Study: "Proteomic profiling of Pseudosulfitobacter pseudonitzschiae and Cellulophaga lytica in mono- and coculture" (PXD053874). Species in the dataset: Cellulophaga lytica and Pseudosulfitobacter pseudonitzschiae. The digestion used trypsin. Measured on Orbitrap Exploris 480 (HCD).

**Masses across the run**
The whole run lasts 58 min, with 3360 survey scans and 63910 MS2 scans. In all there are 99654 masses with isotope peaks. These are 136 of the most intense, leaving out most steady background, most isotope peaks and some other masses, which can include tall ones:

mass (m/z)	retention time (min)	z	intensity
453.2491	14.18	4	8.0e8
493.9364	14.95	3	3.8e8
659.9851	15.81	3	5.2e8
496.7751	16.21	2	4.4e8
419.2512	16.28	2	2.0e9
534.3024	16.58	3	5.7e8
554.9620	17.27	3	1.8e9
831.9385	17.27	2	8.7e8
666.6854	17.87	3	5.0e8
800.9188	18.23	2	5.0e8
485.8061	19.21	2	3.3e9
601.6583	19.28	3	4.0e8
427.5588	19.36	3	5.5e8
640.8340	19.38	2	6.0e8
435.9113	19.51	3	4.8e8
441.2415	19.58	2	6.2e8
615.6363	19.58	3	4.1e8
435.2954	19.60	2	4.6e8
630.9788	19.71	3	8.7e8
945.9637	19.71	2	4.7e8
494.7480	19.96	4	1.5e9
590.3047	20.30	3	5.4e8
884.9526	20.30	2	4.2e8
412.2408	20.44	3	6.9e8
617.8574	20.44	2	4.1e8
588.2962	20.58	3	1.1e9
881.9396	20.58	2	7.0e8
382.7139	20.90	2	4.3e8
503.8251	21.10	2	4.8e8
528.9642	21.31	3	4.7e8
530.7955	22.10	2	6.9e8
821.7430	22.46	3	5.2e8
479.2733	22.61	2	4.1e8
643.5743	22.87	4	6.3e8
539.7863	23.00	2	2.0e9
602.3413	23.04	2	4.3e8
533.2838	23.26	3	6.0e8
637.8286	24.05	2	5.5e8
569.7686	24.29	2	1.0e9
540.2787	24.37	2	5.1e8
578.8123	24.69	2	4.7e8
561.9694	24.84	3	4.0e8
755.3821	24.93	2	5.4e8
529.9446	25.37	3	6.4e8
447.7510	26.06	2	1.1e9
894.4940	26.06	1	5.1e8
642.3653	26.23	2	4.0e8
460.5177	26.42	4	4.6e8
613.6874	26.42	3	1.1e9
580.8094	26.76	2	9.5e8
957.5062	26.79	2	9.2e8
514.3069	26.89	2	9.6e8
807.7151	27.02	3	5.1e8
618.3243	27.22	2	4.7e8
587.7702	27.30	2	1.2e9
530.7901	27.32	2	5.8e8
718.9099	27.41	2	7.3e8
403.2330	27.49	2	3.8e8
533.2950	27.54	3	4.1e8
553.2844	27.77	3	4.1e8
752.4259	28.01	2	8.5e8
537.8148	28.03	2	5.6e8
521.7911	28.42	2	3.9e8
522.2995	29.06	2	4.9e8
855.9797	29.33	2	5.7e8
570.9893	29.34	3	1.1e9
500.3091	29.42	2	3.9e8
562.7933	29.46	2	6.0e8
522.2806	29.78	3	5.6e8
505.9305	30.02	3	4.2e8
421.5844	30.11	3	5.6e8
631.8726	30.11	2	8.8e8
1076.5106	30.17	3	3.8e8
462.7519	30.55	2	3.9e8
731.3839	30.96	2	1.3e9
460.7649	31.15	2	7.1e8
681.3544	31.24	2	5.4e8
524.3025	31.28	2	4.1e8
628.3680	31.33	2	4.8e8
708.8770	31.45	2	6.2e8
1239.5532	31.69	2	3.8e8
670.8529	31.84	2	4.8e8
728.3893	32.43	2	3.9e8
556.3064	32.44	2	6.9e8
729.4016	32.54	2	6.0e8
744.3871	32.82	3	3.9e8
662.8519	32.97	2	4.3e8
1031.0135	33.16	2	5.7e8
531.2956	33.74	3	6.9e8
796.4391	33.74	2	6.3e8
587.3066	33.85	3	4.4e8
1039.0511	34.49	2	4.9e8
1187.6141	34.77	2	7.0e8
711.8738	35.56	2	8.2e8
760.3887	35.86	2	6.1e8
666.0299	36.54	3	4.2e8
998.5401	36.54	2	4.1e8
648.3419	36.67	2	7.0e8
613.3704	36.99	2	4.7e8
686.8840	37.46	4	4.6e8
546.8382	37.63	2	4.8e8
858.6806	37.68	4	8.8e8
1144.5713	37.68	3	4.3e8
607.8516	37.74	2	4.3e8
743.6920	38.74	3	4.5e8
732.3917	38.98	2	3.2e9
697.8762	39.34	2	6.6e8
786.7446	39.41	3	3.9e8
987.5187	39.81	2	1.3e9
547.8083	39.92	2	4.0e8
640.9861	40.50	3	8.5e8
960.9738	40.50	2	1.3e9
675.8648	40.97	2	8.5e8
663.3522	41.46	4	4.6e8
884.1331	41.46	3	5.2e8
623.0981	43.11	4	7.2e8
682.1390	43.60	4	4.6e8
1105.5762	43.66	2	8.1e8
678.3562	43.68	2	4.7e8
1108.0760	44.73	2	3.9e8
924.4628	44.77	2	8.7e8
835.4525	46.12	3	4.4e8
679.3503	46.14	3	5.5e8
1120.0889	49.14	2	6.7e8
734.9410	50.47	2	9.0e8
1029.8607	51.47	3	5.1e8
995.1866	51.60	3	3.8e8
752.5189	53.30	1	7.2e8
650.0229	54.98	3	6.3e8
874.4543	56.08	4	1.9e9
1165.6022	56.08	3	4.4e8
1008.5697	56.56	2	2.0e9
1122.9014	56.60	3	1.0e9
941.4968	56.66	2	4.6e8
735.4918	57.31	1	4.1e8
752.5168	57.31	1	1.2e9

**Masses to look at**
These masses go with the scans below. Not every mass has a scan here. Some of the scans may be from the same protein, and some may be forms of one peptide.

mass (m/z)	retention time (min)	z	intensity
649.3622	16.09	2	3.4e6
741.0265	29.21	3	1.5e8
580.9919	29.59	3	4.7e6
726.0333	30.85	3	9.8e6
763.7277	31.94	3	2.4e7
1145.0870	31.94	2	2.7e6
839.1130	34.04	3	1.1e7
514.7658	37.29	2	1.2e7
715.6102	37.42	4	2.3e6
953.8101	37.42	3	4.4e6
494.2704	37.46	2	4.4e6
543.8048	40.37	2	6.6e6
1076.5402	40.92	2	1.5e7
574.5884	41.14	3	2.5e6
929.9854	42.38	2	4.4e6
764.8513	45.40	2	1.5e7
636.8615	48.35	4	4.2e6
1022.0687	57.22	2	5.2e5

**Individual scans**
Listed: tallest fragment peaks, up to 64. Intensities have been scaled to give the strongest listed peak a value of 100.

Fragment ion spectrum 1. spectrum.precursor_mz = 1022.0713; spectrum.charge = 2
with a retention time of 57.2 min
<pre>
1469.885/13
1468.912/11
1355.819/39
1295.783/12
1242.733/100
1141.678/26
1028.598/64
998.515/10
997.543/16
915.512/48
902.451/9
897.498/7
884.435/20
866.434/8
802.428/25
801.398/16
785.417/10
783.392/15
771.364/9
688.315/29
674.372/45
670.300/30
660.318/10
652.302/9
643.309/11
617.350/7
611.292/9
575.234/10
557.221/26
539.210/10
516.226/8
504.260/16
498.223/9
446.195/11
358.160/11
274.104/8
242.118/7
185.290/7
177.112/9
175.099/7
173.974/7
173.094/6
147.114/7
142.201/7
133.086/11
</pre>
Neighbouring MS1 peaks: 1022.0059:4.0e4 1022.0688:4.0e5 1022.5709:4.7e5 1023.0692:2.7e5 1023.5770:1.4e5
Putative peptide: TASADELITLILQGIEEVK
Certainty: 99%
Annotated peaks: y1 = 147.114 | b2 = 173.094 | b3-H2O = 242.118 | internal SAD = 274.104 | internal DEL = 358.160 | b5 = 446.195 | y4 = 504.260 | b6-H2O = 557.221 | b6 = 575.234 | y5 = 617.350 | a7 = 660.318 | b7-H2O = 670.300 | y6 = 674.372 | b7 = 688.315 | b8-H2O = 783.392 | y7-NH3 = 785.417 | b8 = 801.398 | y7 = 802.428 | b9-H2O = 884.435 | y8-H2O = 897.498 | b9 = 902.451 | y8 = 915.512 | y9 = 1028.598 | y10 = 1141.678 | y11 = 1242.733 | y12 = 1355.819 | y13 = 1468.912

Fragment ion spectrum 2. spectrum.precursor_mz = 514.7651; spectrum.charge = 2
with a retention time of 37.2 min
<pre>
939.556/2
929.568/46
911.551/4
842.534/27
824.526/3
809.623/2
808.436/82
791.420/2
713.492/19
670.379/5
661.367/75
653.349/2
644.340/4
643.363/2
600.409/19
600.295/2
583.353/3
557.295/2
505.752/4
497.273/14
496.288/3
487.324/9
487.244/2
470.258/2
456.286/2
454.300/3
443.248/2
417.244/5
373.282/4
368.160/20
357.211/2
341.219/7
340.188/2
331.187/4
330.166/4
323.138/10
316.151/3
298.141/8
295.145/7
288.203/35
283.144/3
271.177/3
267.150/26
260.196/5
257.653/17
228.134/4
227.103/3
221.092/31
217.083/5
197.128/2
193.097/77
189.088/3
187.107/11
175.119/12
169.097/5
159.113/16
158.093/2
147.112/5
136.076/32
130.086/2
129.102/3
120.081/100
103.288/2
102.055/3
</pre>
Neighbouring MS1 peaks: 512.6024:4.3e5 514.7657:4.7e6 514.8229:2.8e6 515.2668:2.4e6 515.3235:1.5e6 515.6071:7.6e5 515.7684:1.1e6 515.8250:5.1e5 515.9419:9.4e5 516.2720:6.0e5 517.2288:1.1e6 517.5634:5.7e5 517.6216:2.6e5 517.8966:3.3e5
Putative peptide: GYFFPELR
Certainty: 99%
Annotated peaks: imm. E = 102.055 | imm. F = 120.081 | imm. Y = 136.076 | y1-NH3 = 158.093 | y1 = 175.119 | a2 = 193.097 | b2 = 221.092 | internal PE = 227.103 | y4++ = 257.653 | internal FF-CO = 267.150 | y2-NH3 = 271.177 | y2 = 288.203 | internal FF = 295.145 | y5++ = 331.187 | internal PEL = 340.188 | b3 = 368.160 | y3 = 417.244 | y4-H2O = 496.288 | y4-NH3 = 497.273 | y5-NH3 = 644.340 | y5 = 661.367 | y6 = 808.436
Probable co-eluting peptide: VSEILNLLK, charge 2, m/z 514.82; its peaks: y1 = 147.112 | b2 = 187.107 | y2 = 260.196 | b3 = 316.151 | y3 = 373.282 | y4 = 487.324 | y5 = 600.409 | y6 = 713.492 | y7 = 842.534 | y8 = 929.568

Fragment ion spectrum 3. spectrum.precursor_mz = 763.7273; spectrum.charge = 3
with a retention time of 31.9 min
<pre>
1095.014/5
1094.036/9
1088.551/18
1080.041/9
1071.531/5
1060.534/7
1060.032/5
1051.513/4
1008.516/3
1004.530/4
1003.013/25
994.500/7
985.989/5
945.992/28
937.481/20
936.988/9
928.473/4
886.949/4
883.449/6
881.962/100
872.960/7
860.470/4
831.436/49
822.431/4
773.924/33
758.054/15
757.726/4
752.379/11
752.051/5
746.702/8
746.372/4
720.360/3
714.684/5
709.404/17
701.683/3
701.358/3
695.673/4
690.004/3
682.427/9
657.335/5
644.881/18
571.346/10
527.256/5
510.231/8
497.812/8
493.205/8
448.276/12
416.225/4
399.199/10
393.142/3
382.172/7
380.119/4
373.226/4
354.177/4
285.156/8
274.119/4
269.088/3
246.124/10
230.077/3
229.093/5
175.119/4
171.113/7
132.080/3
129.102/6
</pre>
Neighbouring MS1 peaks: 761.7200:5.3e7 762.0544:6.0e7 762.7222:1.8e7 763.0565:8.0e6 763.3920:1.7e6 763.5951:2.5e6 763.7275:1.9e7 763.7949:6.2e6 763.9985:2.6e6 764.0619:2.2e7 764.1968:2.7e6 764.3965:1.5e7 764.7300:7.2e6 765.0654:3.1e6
Putative peptide: LGNNQTDEEFFVGRPVLPTR
Certainty: 99%
Annotated peaks: b2 = 171.113 | y1 = 175.119 | internal NN = 229.093 | b3 = 285.156 | b4-NH3 = 382.172 | b4 = 399.199 | y8++ = 448.276 | y9++ = 497.812 | b5-NH3 = 510.231 | b5 = 527.256 | y10++ = 571.346 | y11++ = 644.881 | y6 = 682.427 | y12++ = 709.404 | precursor-H2O+++ = 757.726 | precursor-NH3+++ = 758.054 | y13++ = 773.924 | y14-H2O++ = 822.431 | y14++ = 831.436 | y15-H2O++ = 872.960 | y15++ = 881.962 | y16-H2O++ = 936.988 | y16-NH3++ = 937.481 | y16++ = 945.992 | y17-NH3++ = 994.500 | y17++ = 1003.013 | y18-NH3++ = 1051.513 | y18++ = 1060.032 | y18++ isotope = 1060.534 | y19-NH3++ = 1080.041 | y19++ = 1088.551

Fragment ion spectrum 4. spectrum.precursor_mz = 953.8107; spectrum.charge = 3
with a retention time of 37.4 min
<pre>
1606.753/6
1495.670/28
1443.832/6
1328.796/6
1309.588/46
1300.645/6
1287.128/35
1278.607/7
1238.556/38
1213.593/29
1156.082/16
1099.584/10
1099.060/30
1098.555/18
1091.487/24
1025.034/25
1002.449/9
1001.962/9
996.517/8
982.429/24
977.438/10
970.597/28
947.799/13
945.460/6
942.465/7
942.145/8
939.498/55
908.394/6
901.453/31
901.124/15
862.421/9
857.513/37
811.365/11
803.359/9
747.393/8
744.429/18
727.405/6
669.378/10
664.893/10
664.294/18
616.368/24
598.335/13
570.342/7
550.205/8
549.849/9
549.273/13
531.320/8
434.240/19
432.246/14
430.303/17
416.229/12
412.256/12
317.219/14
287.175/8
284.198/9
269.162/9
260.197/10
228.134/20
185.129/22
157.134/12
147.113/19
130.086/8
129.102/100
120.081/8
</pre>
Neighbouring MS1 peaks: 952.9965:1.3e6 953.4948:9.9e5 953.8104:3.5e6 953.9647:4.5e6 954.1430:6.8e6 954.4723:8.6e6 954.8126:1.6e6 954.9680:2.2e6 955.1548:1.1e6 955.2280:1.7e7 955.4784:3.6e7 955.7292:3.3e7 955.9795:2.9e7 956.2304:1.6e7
Putative peptide: GTKFDDFGNPSSYDTEKILQGELGIK
Certainty: 99%
Annotated peaks: imm. F = 120.081 | y1-H2O = 129.102 | y1-NH3 = 130.086 | y1 = 147.113 | y2 = 260.197 | b3-H2O = 269.162 | internal LGI = 284.198 | b3 = 287.175 | y3 = 317.219 | internal ILQG = 412.256 | b4-H2O = 416.229 | y4 = 430.303 | b4 = 434.240 | b5 = 549.273 | y10++ = 549.849 | y6 = 616.368 | b6 = 664.294 | y12++ = 664.893 | y7-NH3 = 727.405 | y7 = 744.429 | b7 = 811.365 | y8 = 857.513 | y24+++ = 901.124 | y24+++ isotope = 901.453 | y17++ = 939.498 | precursor-H2O+++ = 947.799 | y9 = 970.597 | b9 = 982.429 | y18++ = 996.517 | b18++ = 1001.962 | y19++ = 1025.034 | y20++ = 1098.555 | y20++ isotope = 1099.060 | y21++ = 1156.082 | y22++ = 1213.593 | y23-NH3++ = 1278.607 | y23++ = 1287.128 | y12 = 1328.796

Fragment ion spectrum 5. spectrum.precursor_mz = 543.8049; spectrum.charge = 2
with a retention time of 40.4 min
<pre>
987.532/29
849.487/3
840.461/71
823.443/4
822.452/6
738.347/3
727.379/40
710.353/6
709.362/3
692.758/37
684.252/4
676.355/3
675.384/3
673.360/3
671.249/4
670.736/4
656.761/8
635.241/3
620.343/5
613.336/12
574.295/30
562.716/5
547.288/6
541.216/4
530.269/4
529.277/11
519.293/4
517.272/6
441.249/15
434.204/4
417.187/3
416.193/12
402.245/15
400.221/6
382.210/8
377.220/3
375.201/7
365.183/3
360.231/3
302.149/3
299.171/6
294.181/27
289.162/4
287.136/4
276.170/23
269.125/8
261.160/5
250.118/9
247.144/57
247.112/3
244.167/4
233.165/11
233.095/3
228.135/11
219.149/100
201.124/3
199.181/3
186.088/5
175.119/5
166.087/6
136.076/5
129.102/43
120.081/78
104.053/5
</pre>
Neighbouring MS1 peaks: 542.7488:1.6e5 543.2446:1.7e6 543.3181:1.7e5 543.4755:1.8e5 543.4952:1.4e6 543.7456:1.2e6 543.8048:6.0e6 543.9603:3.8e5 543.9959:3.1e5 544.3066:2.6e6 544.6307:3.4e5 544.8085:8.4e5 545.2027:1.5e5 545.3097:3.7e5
Putative peptide: VFLNATFKF
Certainty: 99%
Annotated peaks: imm. F = 120.081 | y1 = 166.087 | internal NA = 186.088 | a2 = 219.149 | internal LN = 228.135 | internal FL-CO = 233.165 | b2 = 247.144 | internal FL = 261.160 | internal NAT-H2O = 269.125 | y2-H2O = 276.170 | internal NAT = 287.136 | y2 = 294.181 | internal LNA = 299.171 | b3 = 360.231 | internal FLN = 375.201 | internal TFK = 377.220 | internal LNAT = 400.221 | internal NATF = 434.204 | y3 = 441.249 | y5 = 613.336 | y6-H2O = 709.362 | y6-NH3 = 710.353 | y6 = 727.379 | y7-H2O = 822.452 | y7-NH3 = 823.443 | y7 = 840.461 | y8 = 987.532

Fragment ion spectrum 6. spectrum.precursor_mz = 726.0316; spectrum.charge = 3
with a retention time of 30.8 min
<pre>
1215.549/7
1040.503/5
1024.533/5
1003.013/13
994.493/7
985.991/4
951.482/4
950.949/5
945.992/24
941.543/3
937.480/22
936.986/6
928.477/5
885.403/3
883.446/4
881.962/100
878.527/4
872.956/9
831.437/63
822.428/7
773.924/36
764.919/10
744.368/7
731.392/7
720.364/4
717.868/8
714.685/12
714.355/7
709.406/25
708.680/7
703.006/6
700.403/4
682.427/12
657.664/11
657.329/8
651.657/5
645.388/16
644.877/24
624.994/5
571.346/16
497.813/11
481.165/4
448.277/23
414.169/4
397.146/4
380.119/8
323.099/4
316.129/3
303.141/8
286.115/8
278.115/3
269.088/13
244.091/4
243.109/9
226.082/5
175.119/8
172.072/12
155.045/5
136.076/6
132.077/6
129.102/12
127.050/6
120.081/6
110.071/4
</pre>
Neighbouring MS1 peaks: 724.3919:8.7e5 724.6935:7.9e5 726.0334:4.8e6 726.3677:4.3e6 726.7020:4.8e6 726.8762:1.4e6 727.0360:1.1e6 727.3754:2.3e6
Relative to scan 3, this peptide measures about 113.09 Da lighter. Shared peaks include that scan's y10++, y11++, y12++, y13++, y14++, y15++, y16++ and y17++. Moved by the same mass: scan 3's b3 to 172.072 (b2 here), b4 to 286.115 (b3 here), b5 to 414.169 (b4 here).
Putative peptide: GNNQTDEEFFVGRPVLPTR
Certainty: 99%
Annotated peaks: imm. F = 120.081 | b2-NH3 = 155.045 | b2 = 172.072 | y1 = 175.119 | internal NQ = 243.109 | b3-NH3 = 269.088 | b3 = 286.115 | b4-NH3 = 397.146 | b4 = 414.169 | y8++ = 448.277 | y9++ = 497.813 | y10++ = 571.346 | y11++ = 644.877 | y6 = 682.427 | y12-H2O++ = 700.403 | y12++ = 709.406 | y13-H2O++ = 764.919 | y13++ = 773.924 | y14-H2O++ = 822.428 | y14++ = 831.437 | y15-H2O++ = 872.956 | y8-NH3 = 878.527 | y15++ = 881.962 | y16-H2O++ = 936.986 | y16-NH3++ = 937.480 | y16++ = 945.992 | y17-NH3++ = 994.493 | y17++ = 1003.013

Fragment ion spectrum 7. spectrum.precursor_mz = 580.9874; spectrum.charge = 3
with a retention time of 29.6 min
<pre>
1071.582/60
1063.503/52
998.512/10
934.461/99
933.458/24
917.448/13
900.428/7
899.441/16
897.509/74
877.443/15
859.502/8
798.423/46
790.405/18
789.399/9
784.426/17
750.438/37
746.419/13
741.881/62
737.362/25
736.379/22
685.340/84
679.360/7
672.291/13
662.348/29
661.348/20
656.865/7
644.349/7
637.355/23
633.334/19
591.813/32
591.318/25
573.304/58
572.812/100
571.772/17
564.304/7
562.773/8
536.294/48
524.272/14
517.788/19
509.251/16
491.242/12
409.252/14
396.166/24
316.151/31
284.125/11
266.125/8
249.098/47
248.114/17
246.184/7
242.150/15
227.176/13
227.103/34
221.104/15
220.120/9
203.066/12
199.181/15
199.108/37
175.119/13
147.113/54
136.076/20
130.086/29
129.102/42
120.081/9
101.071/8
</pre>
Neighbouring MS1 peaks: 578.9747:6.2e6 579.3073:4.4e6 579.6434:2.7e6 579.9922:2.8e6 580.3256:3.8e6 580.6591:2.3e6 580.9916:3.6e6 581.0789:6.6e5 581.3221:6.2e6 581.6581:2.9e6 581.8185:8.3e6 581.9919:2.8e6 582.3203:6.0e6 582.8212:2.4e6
Putative peptide: SDLIIQPDIISDQKR
Certainty: 99%
Annotated peaks: imm. Q = 101.071 | y1 = 175.119 | b2 = 203.066 | b3 = 316.151 | y9++ = 536.294 | y10-H2O++ = 591.318 | y10-NH3++ = 591.813 | y5 = 633.334 | y11++ = 656.865 | y6 = 746.419 | y7 = 859.502 | y9 = 1071.582

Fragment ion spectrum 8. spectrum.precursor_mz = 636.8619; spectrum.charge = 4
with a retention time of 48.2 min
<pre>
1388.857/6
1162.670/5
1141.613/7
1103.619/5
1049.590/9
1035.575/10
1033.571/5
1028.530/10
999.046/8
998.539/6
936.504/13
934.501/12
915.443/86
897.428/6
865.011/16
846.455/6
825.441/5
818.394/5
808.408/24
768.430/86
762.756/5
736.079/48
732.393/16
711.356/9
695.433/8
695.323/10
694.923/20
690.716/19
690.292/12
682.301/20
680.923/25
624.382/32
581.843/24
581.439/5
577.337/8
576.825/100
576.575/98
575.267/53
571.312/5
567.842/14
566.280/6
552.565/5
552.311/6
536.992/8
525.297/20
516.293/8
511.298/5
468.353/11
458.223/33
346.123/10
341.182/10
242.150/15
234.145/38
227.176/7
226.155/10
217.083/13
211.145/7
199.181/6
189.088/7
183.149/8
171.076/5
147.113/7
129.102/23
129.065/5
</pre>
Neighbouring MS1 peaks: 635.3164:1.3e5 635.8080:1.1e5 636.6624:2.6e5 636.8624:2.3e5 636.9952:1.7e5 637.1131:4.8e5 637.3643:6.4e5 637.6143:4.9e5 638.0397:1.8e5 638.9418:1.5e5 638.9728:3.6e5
Putative peptide: AGLPPLEEEIKLLLIPKDPEDSK
Certainty: 99%
Annotated peaks: b2 = 129.065 | y1-H2O = 129.102 | y1 = 147.113 | y2 = 234.145 | b3 = 242.150 | internal PKD = 341.182 | y8++ = 458.223 | internal IKLL = 468.353 | y14+++ = 536.992 | internal PPLEE = 566.280 | y10++ = 571.312 | y5 = 575.267 | y20++++ = 576.575 | y20++++ isotope = 576.825 | internal PKDPED = 682.301 | y6 = 690.292 | internal PPLEEE = 695.323 | internal PLEEEI = 711.356 | y19+++ = 736.079 | y20+++ = 768.430 | y7 = 818.394 | y8-H2O = 897.428 | y8 = 915.443 | y17++ = 998.539 | y17++ isotope = 999.046 | y9 = 1028.530 | y19++ = 1103.619 | y10 = 1141.613

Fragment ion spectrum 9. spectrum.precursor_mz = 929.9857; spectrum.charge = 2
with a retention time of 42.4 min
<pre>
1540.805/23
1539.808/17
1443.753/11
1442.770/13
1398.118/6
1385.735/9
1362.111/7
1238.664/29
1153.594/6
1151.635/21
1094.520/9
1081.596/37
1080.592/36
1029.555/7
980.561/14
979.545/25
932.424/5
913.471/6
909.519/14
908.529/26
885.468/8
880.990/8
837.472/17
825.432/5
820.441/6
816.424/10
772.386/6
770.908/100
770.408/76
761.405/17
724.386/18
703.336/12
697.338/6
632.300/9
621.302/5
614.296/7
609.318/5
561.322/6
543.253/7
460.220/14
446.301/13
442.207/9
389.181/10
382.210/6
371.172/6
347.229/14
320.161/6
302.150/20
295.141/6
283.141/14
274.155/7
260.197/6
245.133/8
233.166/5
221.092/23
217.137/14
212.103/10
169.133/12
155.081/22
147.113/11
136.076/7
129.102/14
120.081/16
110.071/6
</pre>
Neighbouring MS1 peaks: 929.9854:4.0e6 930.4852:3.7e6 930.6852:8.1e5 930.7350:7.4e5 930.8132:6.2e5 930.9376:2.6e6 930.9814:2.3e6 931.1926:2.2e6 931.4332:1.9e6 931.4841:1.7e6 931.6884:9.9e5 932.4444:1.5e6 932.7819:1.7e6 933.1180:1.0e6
Putative peptide: YGVPGFSATAAIYDVSLK
Certainty: 99%
Annotated peaks: imm. F = 120.081 | y1-H2O = 129.102 | imm. Y = 136.076 | y1 = 147.113 | internal PG = 155.081 | b2 = 221.092 | y2 = 260.197 | b3-H2O = 302.150 | b3 = 320.161 | y3 = 347.229 | internal PGFS = 389.181 | y4 = 446.301 | internal PGFSA = 460.220 | y5 = 561.322 | b6 = 621.302 | y6 = 724.386 | y15-H2O++ = 761.405 | y15++ = 770.408 | y15++ isotope = 770.908 | y7-NH3 = 820.441 | y7 = 837.472 | y9 = 979.545 | y10 = 1080.592 | y10 isotope = 1081.596 | y11 = 1151.635 | y12 = 1238.664 | y13 = 1385.735 | y15 = 1539.808 | y15 isotope = 1540.805

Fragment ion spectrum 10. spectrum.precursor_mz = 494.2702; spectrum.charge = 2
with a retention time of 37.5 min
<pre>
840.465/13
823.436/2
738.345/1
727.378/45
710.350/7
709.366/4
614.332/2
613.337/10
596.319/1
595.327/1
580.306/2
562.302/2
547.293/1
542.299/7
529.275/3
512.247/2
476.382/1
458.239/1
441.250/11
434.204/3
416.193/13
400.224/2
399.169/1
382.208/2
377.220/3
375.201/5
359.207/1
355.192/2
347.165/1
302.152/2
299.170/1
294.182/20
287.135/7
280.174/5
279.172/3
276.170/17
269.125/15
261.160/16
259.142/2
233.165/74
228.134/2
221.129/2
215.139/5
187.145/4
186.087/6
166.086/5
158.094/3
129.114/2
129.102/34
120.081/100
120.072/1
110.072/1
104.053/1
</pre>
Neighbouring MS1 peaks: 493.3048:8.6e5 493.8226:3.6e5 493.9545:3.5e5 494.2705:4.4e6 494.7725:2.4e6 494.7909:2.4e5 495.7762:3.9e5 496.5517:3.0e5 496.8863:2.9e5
Against scan 5, the neutral mass is about 99.07 Da lighter. Shared peaks include scan 5's y1, y2, y3, y5, y6 and y7. Shifted by that mass: scan 5's b3 to 261.160 (b2 here).
Putative peptide: FLNATFKF
Certainty: 99%
Annotated peaks: imm. F = 120.081 | internal NA-CO = 158.094 | y1 = 166.086 | internal NA = 186.087 | internal LN = 228.134 | a2 = 233.165 | b2 = 261.160 | internal NAT-H2O = 269.125 | y2-H2O = 276.170 | internal NAT = 287.135 | y2 = 294.182 | internal LNA = 299.170 | y6-H2O++ = 355.192 | internal TFK-H2O = 359.207 | b3 = 375.201 | internal TFK = 377.220 | internal NATF = 434.204 | y3 = 441.250 | b5-H2O = 529.275 | y4 = 542.299 | b5 = 547.293 | y5-H2O = 595.327 | y5 = 613.337 | y6-H2O = 709.366 | y6-NH3 = 710.350 | y6 = 727.378 | y7-NH3 = 823.436 | y7 = 840.465

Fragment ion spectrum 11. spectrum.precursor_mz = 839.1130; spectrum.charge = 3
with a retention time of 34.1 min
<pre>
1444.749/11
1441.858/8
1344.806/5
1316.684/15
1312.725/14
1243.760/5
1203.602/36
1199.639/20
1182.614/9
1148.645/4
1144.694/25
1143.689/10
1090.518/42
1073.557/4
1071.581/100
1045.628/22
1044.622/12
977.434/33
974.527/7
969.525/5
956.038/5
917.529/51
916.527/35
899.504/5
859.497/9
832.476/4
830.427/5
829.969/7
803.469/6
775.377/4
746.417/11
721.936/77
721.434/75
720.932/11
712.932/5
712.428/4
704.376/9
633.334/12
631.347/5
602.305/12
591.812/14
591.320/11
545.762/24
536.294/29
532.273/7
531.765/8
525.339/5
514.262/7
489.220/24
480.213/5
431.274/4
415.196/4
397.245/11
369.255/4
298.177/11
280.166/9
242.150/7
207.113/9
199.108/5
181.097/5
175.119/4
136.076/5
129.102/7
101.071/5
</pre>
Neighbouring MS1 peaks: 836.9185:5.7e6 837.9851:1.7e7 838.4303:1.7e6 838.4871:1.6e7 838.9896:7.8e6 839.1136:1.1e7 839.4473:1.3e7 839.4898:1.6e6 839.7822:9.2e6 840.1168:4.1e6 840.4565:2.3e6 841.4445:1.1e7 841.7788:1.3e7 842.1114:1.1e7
Relative to scan 7, this peptide measures about 774.38 Da heavier. The peaks in common include that scan's y1, y5, y6, y7, y9 and y9++. Moved by the same mass: scan 7's b2 to 977.434 (b8 here), b3 to 1090.518 (b9 here).
Putative peptide: QRFDEVSDLIIQPDIISDQKR
Certainty: 99%
Annotated peaks: a1 = 101.071 | y1 = 175.119 | internal IQ = 242.150 | y3 = 431.274 | b8-H2O++ = 480.213 | b8++ = 489.220 | y9++ = 536.294 | b9++ = 545.762 | y10-H2O++ = 591.320 | y10-NH3++ = 591.812 | b10++ = 602.305 | y5 = 633.334 | y6 = 746.417 | b6 = 775.377 | y7 = 859.497 | y8 = 974.527 | b8 = 977.434 | y9 = 1071.581 | b9 = 1090.518 | y10-NH3 = 1182.614 | y10 = 1199.639 | b10 = 1203.602 | y11 = 1312.725 | b11 = 1316.684 | b12 = 1444.749
Probable co-eluting peptide: AYPTVVKPVFEVIGR, charge 2, m/z 837.99; its peaks: b5 = 532.273 | b6 = 631.347 | y8 = 916.527 | y9 = 1044.622 | y10 = 1143.689

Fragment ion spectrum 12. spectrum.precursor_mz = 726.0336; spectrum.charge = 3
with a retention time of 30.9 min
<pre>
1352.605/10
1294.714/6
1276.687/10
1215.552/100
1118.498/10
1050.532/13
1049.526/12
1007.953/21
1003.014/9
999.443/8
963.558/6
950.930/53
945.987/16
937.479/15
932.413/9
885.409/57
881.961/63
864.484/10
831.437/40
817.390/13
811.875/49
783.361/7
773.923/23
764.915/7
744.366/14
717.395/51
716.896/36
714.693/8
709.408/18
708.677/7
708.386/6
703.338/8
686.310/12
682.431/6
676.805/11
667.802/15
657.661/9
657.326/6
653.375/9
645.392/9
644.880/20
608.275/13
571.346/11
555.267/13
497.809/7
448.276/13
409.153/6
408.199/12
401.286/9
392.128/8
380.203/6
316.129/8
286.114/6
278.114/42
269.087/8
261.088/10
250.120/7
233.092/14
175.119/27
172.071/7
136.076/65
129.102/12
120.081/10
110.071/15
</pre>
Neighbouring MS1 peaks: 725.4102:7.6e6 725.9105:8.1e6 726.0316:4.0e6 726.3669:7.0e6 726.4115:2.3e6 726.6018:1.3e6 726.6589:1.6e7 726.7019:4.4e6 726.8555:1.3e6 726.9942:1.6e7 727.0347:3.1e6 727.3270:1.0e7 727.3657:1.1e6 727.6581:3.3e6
The same precursor as scan 6 and at about the same time. The peaks in common include that scan's y10++, y11++, y12++, y13++, y14++, y15++, y16++ and y17++.
Putative peptide: GNNQTDEEFFVGRPVLPTR
Certainty: 99%
Annotated peaks: imm. F = 120.081 | b2 = 172.071 | y1 = 175.119 | b3-NH3 = 269.087 | b3 = 286.114 | y8++ = 448.276 | y9++ = 497.809 | y10++ = 571.346 | y11++ = 644.880 | y6 = 682.431 | y12++ = 709.408 | y13-H2O++ = 764.915 | y13++ = 773.923 | y14++ = 831.437 | y15++ = 881.961 | y16-NH3++ = 937.479 | y16++ = 945.987 | y17++ = 1003.014

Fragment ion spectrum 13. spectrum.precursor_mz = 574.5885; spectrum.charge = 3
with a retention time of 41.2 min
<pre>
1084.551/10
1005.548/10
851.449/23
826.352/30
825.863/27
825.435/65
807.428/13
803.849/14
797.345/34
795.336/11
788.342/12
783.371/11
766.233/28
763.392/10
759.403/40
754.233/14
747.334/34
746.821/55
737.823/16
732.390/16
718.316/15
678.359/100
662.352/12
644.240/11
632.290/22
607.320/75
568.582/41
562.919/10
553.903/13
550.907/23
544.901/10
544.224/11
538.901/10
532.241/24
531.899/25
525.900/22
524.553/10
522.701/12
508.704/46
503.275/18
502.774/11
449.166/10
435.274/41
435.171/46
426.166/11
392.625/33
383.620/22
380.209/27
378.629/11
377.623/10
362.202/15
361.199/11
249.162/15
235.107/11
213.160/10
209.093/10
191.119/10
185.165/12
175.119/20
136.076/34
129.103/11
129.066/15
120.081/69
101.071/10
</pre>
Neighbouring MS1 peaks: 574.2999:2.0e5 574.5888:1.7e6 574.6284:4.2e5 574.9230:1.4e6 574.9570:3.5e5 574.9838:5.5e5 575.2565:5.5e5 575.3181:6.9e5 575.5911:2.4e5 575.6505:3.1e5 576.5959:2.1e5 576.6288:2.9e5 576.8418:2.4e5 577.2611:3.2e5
Putative peptide: AGTGGDEASIFAGDLFR plus a calcium ion in place of two protons (+37.947 Da), site not determined
Certainty: 90%
Annotated peaks: a2 = 101.071 | imm. F = 120.081 | b2 = 129.066 | y1 = 175.119 | y3 = 435.274 | y15+++ = 531.899 | y16+++ = 550.907 | precursor-H2O+++ = 568.582 | y5 = 607.320 | y11++ = 632.290 | y6 = 678.359 | y13++ = 718.316 | y14-H2O++ = 737.823 | y14++ = 746.821 | b9-H2O = 766.233 | y15-H2O++ = 788.342 | y15++ = 797.345 | y7-H2O = 807.428 | y7 = 825.435 | y16++ = 825.863

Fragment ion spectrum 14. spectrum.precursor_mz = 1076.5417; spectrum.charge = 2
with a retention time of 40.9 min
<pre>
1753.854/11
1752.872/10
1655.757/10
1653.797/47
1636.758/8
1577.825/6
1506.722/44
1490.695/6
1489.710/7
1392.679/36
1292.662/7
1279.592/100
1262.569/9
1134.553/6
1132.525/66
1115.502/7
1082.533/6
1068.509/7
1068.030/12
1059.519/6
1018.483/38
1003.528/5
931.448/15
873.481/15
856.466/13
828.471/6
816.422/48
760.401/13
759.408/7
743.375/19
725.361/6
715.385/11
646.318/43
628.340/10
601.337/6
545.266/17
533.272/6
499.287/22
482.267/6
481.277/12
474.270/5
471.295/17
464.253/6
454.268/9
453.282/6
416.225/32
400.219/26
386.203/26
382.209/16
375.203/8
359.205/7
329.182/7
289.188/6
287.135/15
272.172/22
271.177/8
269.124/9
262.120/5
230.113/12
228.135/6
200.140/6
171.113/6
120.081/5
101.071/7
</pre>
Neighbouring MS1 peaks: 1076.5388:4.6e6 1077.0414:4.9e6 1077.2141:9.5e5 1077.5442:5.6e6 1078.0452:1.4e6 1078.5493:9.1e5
Putative peptide: IGTQVFNLFNSDGITEGSPR
Certainty: 99%
Annotated peaks: imm. Q = 101.071 | imm. F = 120.081 | b2 = 171.113 | internal QV-CO = 200.140 | internal QV = 228.135 | internal TQ = 230.113 | internal FN = 262.120 | internal GTQ-H2O = 269.124 | y2 = 272.172 | internal GTQ = 287.135 | internal TQV = 329.182 | y3 = 359.205 | internal QVF = 375.203 | b4-H2O = 382.209 | internal GTQV = 386.203 | b4 = 400.219 | y4 = 416.225 | a5 = 471.295 | internal VFNL = 474.270 | b5-H2O = 481.277 | b5-NH3 = 482.267 | b5 = 499.287 | y5 = 545.266 | b6-H2O = 628.340 | y6 = 646.318 | b7-NH3 = 743.375 | y7 = 759.408 | b7 = 760.401 | y8 = 816.422 | b8-NH3 = 856.466 | b8 = 873.481 | y9 = 931.448 | b9-NH3 = 1003.528 | y10 = 1018.483 | precursor-NH3++ = 1068.030 | y11-NH3 = 1115.502 | y11 = 1132.525 | y12-NH3 = 1262.569 | y12 = 1279.592 | y13 = 1392.679 | y14 = 1506.722 | y15-NH3 = 1636.758 | y15 = 1653.797 | y16 = 1752.872

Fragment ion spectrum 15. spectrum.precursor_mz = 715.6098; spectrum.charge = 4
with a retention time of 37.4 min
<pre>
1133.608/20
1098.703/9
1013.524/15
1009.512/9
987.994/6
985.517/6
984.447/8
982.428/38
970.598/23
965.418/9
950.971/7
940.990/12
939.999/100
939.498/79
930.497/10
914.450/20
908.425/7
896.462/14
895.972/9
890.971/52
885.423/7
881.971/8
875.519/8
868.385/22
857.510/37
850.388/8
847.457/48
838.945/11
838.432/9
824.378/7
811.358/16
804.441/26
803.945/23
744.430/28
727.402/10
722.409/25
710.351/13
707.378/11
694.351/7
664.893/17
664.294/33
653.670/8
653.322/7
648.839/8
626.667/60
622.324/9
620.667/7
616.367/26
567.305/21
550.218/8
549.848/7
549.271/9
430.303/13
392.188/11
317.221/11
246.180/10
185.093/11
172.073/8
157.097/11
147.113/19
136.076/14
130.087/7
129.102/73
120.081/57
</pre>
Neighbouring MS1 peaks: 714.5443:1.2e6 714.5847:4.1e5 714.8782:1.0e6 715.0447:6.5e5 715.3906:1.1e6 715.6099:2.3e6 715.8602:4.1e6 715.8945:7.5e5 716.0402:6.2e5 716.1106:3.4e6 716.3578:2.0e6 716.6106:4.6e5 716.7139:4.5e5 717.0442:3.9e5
Same neutral mass as scan 4, in a different charge state and at about the same time. The peaks in common include scan 4's y4, y6, y7, y8, y9, y10++, y12++ and y17++.
Putative peptide: GTKFDDFGNPSSYDTEKILQGELGIK
Certainty: 99%
Annotated peaks: imm. F = 120.081 | y1-H2O = 129.102 | y1-NH3 = 130.087 | imm. Y = 136.076 | y1 = 147.113 | internal PS-CO = 157.097 | internal GN = 172.073 | internal PS = 185.093 | y3 = 317.221 | y4 = 430.303 | b5 = 549.271 | y10++ = 549.848 | internal PSSYD = 550.218 | y6 = 616.367 | y17+++ = 626.667 | b6 = 664.294 | y12++ = 664.893 | y13++ = 722.409 | y7-NH3 = 727.402 | y7 = 744.430 | y14++ = 803.945 | y14++ isotope = 804.441 | b7 = 811.358 | y15-NH3++ = 838.945 | y15++ = 847.457 | y8 = 857.510 | b8 = 868.385 | y16-H2O++ = 881.971 | y16++ = 890.971 | y17-H2O++ = 930.497 | y17++ = 939.498 | y17++ isotope = 939.999 | y9 = 970.598 | b9 = 982.428 | y18-NH3++ = 987.994 | y10 = 1098.703

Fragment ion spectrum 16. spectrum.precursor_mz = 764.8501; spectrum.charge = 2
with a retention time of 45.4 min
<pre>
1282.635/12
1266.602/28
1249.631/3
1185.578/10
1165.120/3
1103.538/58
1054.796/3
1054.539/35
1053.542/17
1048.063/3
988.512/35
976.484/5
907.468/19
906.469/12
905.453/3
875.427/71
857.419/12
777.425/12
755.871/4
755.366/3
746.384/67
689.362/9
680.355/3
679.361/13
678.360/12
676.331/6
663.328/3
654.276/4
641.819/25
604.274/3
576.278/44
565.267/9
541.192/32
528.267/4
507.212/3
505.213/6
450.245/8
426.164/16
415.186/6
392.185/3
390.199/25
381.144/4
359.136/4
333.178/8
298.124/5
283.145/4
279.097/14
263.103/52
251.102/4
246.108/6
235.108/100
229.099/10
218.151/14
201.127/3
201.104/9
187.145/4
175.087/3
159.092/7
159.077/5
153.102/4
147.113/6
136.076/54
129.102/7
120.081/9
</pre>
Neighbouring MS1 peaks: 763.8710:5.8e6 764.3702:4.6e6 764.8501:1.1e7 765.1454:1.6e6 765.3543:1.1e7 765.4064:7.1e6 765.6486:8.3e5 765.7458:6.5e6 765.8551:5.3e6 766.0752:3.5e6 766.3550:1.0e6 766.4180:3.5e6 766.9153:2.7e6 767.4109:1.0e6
Putative peptide: DFYDIEGLWGDAK
Certainty: 99%
Annotated peaks: imm. F = 120.081 | y1-H2O = 129.102 | imm. Y = 136.076 | y1 = 147.113 | imm. W = 159.092 | y2 = 218.151 | a2 = 235.108 | internal YD-CO = 251.102 | b2 = 263.103 | internal YD = 279.097 | y3 = 333.178 | internal WGD = 359.136 | y4 = 390.199 | internal YDI = 392.185 | internal DIEG = 415.186 | b3 = 426.164 | b4 = 541.192 | y5 = 576.278 | b5 = 654.276 | y6 = 689.362 | y7 = 746.384 | y8-H2O = 857.419 | y8 = 875.427 | y9 = 988.512 | y10 = 1103.538 | y11 = 1266.602
Probable co-eluting peptide: TGSPMFEVLDQFR, charge 2, m/z 763.87; its peaks: b2 = 159.077 | b3 = 246.108 | y3 = 450.245 | y5 = 678.360 | y6 = 777.425 | y7 = 906.469 | y8 = 1053.542

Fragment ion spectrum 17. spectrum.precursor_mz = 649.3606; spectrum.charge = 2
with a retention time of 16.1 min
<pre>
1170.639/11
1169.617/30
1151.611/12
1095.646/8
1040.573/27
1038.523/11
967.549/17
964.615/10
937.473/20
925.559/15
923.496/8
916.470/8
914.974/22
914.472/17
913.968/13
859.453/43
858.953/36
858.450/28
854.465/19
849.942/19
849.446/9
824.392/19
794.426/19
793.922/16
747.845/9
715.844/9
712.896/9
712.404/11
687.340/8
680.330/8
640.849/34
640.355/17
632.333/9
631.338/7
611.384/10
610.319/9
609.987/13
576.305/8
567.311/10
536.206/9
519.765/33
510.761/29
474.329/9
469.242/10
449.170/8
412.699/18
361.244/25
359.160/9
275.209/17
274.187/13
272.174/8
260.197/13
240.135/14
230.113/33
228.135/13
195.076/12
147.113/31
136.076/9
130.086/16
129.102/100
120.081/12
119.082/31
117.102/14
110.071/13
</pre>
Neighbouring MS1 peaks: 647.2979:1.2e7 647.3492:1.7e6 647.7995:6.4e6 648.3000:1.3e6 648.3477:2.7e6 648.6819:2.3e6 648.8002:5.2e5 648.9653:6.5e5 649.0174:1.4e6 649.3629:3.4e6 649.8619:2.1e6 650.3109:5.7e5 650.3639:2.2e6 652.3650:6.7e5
Putative peptide: no peptide assigned

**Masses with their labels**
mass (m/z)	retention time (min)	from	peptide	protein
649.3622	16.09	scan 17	unknown	-
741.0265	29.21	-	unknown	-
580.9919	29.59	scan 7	SDLIIQPDIISDQKR	prfA
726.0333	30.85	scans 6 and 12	GNNQTDEEFFVGRPVLPTR	TonB-dependent receptor plug (F0RBS1)
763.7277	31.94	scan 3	LGNNQTDEEFFVGRPVLPTR	TonB-dependent receptor plug (F0RBS1)
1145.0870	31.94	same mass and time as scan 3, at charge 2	LGNNQTDEEFFVGRPVLPTR	TonB-dependent receptor plug (F0RBS1)
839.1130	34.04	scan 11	QRFDEVSDLIIQPDIISDQKR	prfA
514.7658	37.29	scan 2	GYFFPELR	TonB-dependent receptor plug (F0RBS1)
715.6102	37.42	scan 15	GTKFDDFGNPSSYDTEKILQGELGIK	TonB-dependent receptor plug (F0RBS1)
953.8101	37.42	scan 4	GTKFDDFGNPSSYDTEKILQGELGIK	TonB-dependent receptor plug (F0RBS1)
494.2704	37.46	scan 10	FLNATFKF	TonB-dependent receptor plug (F0RBS1)
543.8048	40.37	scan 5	VFLNATFKF	TonB-dependent receptor plug (F0RBS1)
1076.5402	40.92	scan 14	IGTQVFNLFNSDGITEGSPR	TonB-dependent receptor plug (F0RBS1)
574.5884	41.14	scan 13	AGTGGDEASIFAGDLFR and a calcium ion in place of two protons (+37.947 Da), position not fixed by the fragments	prfA
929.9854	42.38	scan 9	YGVPGFSATAAIYDVSLK	TonB-dependent receptor plug (F0RBS1)
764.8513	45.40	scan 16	DFYDIEGLWGDAK	rsfS
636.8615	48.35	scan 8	AGLPPLEEEIKLLLIPKDPEDSK	prfA
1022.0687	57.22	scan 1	TASADELITLILQGIEEVK	rsfS

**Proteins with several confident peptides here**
- Scans 1 and 16: 2 peptides of Ribosomal silencing factor RsfS (rsfS, F0RAL4). These scans cover residues 5-23 and 103-115 of its 125 residues.
- Scans 2, 3, 4, 5, 6, 9, 10, 12, 14 and 15: 8 peptides of TonB-dependent receptor plug (Celly_0703, F0RBS1). These scans cover residues 631-682 and 816-864 of its 864 residues.
- Scans 7, 8, 11 and 13: 4 peptides of Peptide chain release factor 1 (prfA, F0RI97). These scans cover residues 10-30, 86-108 and 116-132 of its 358 residues.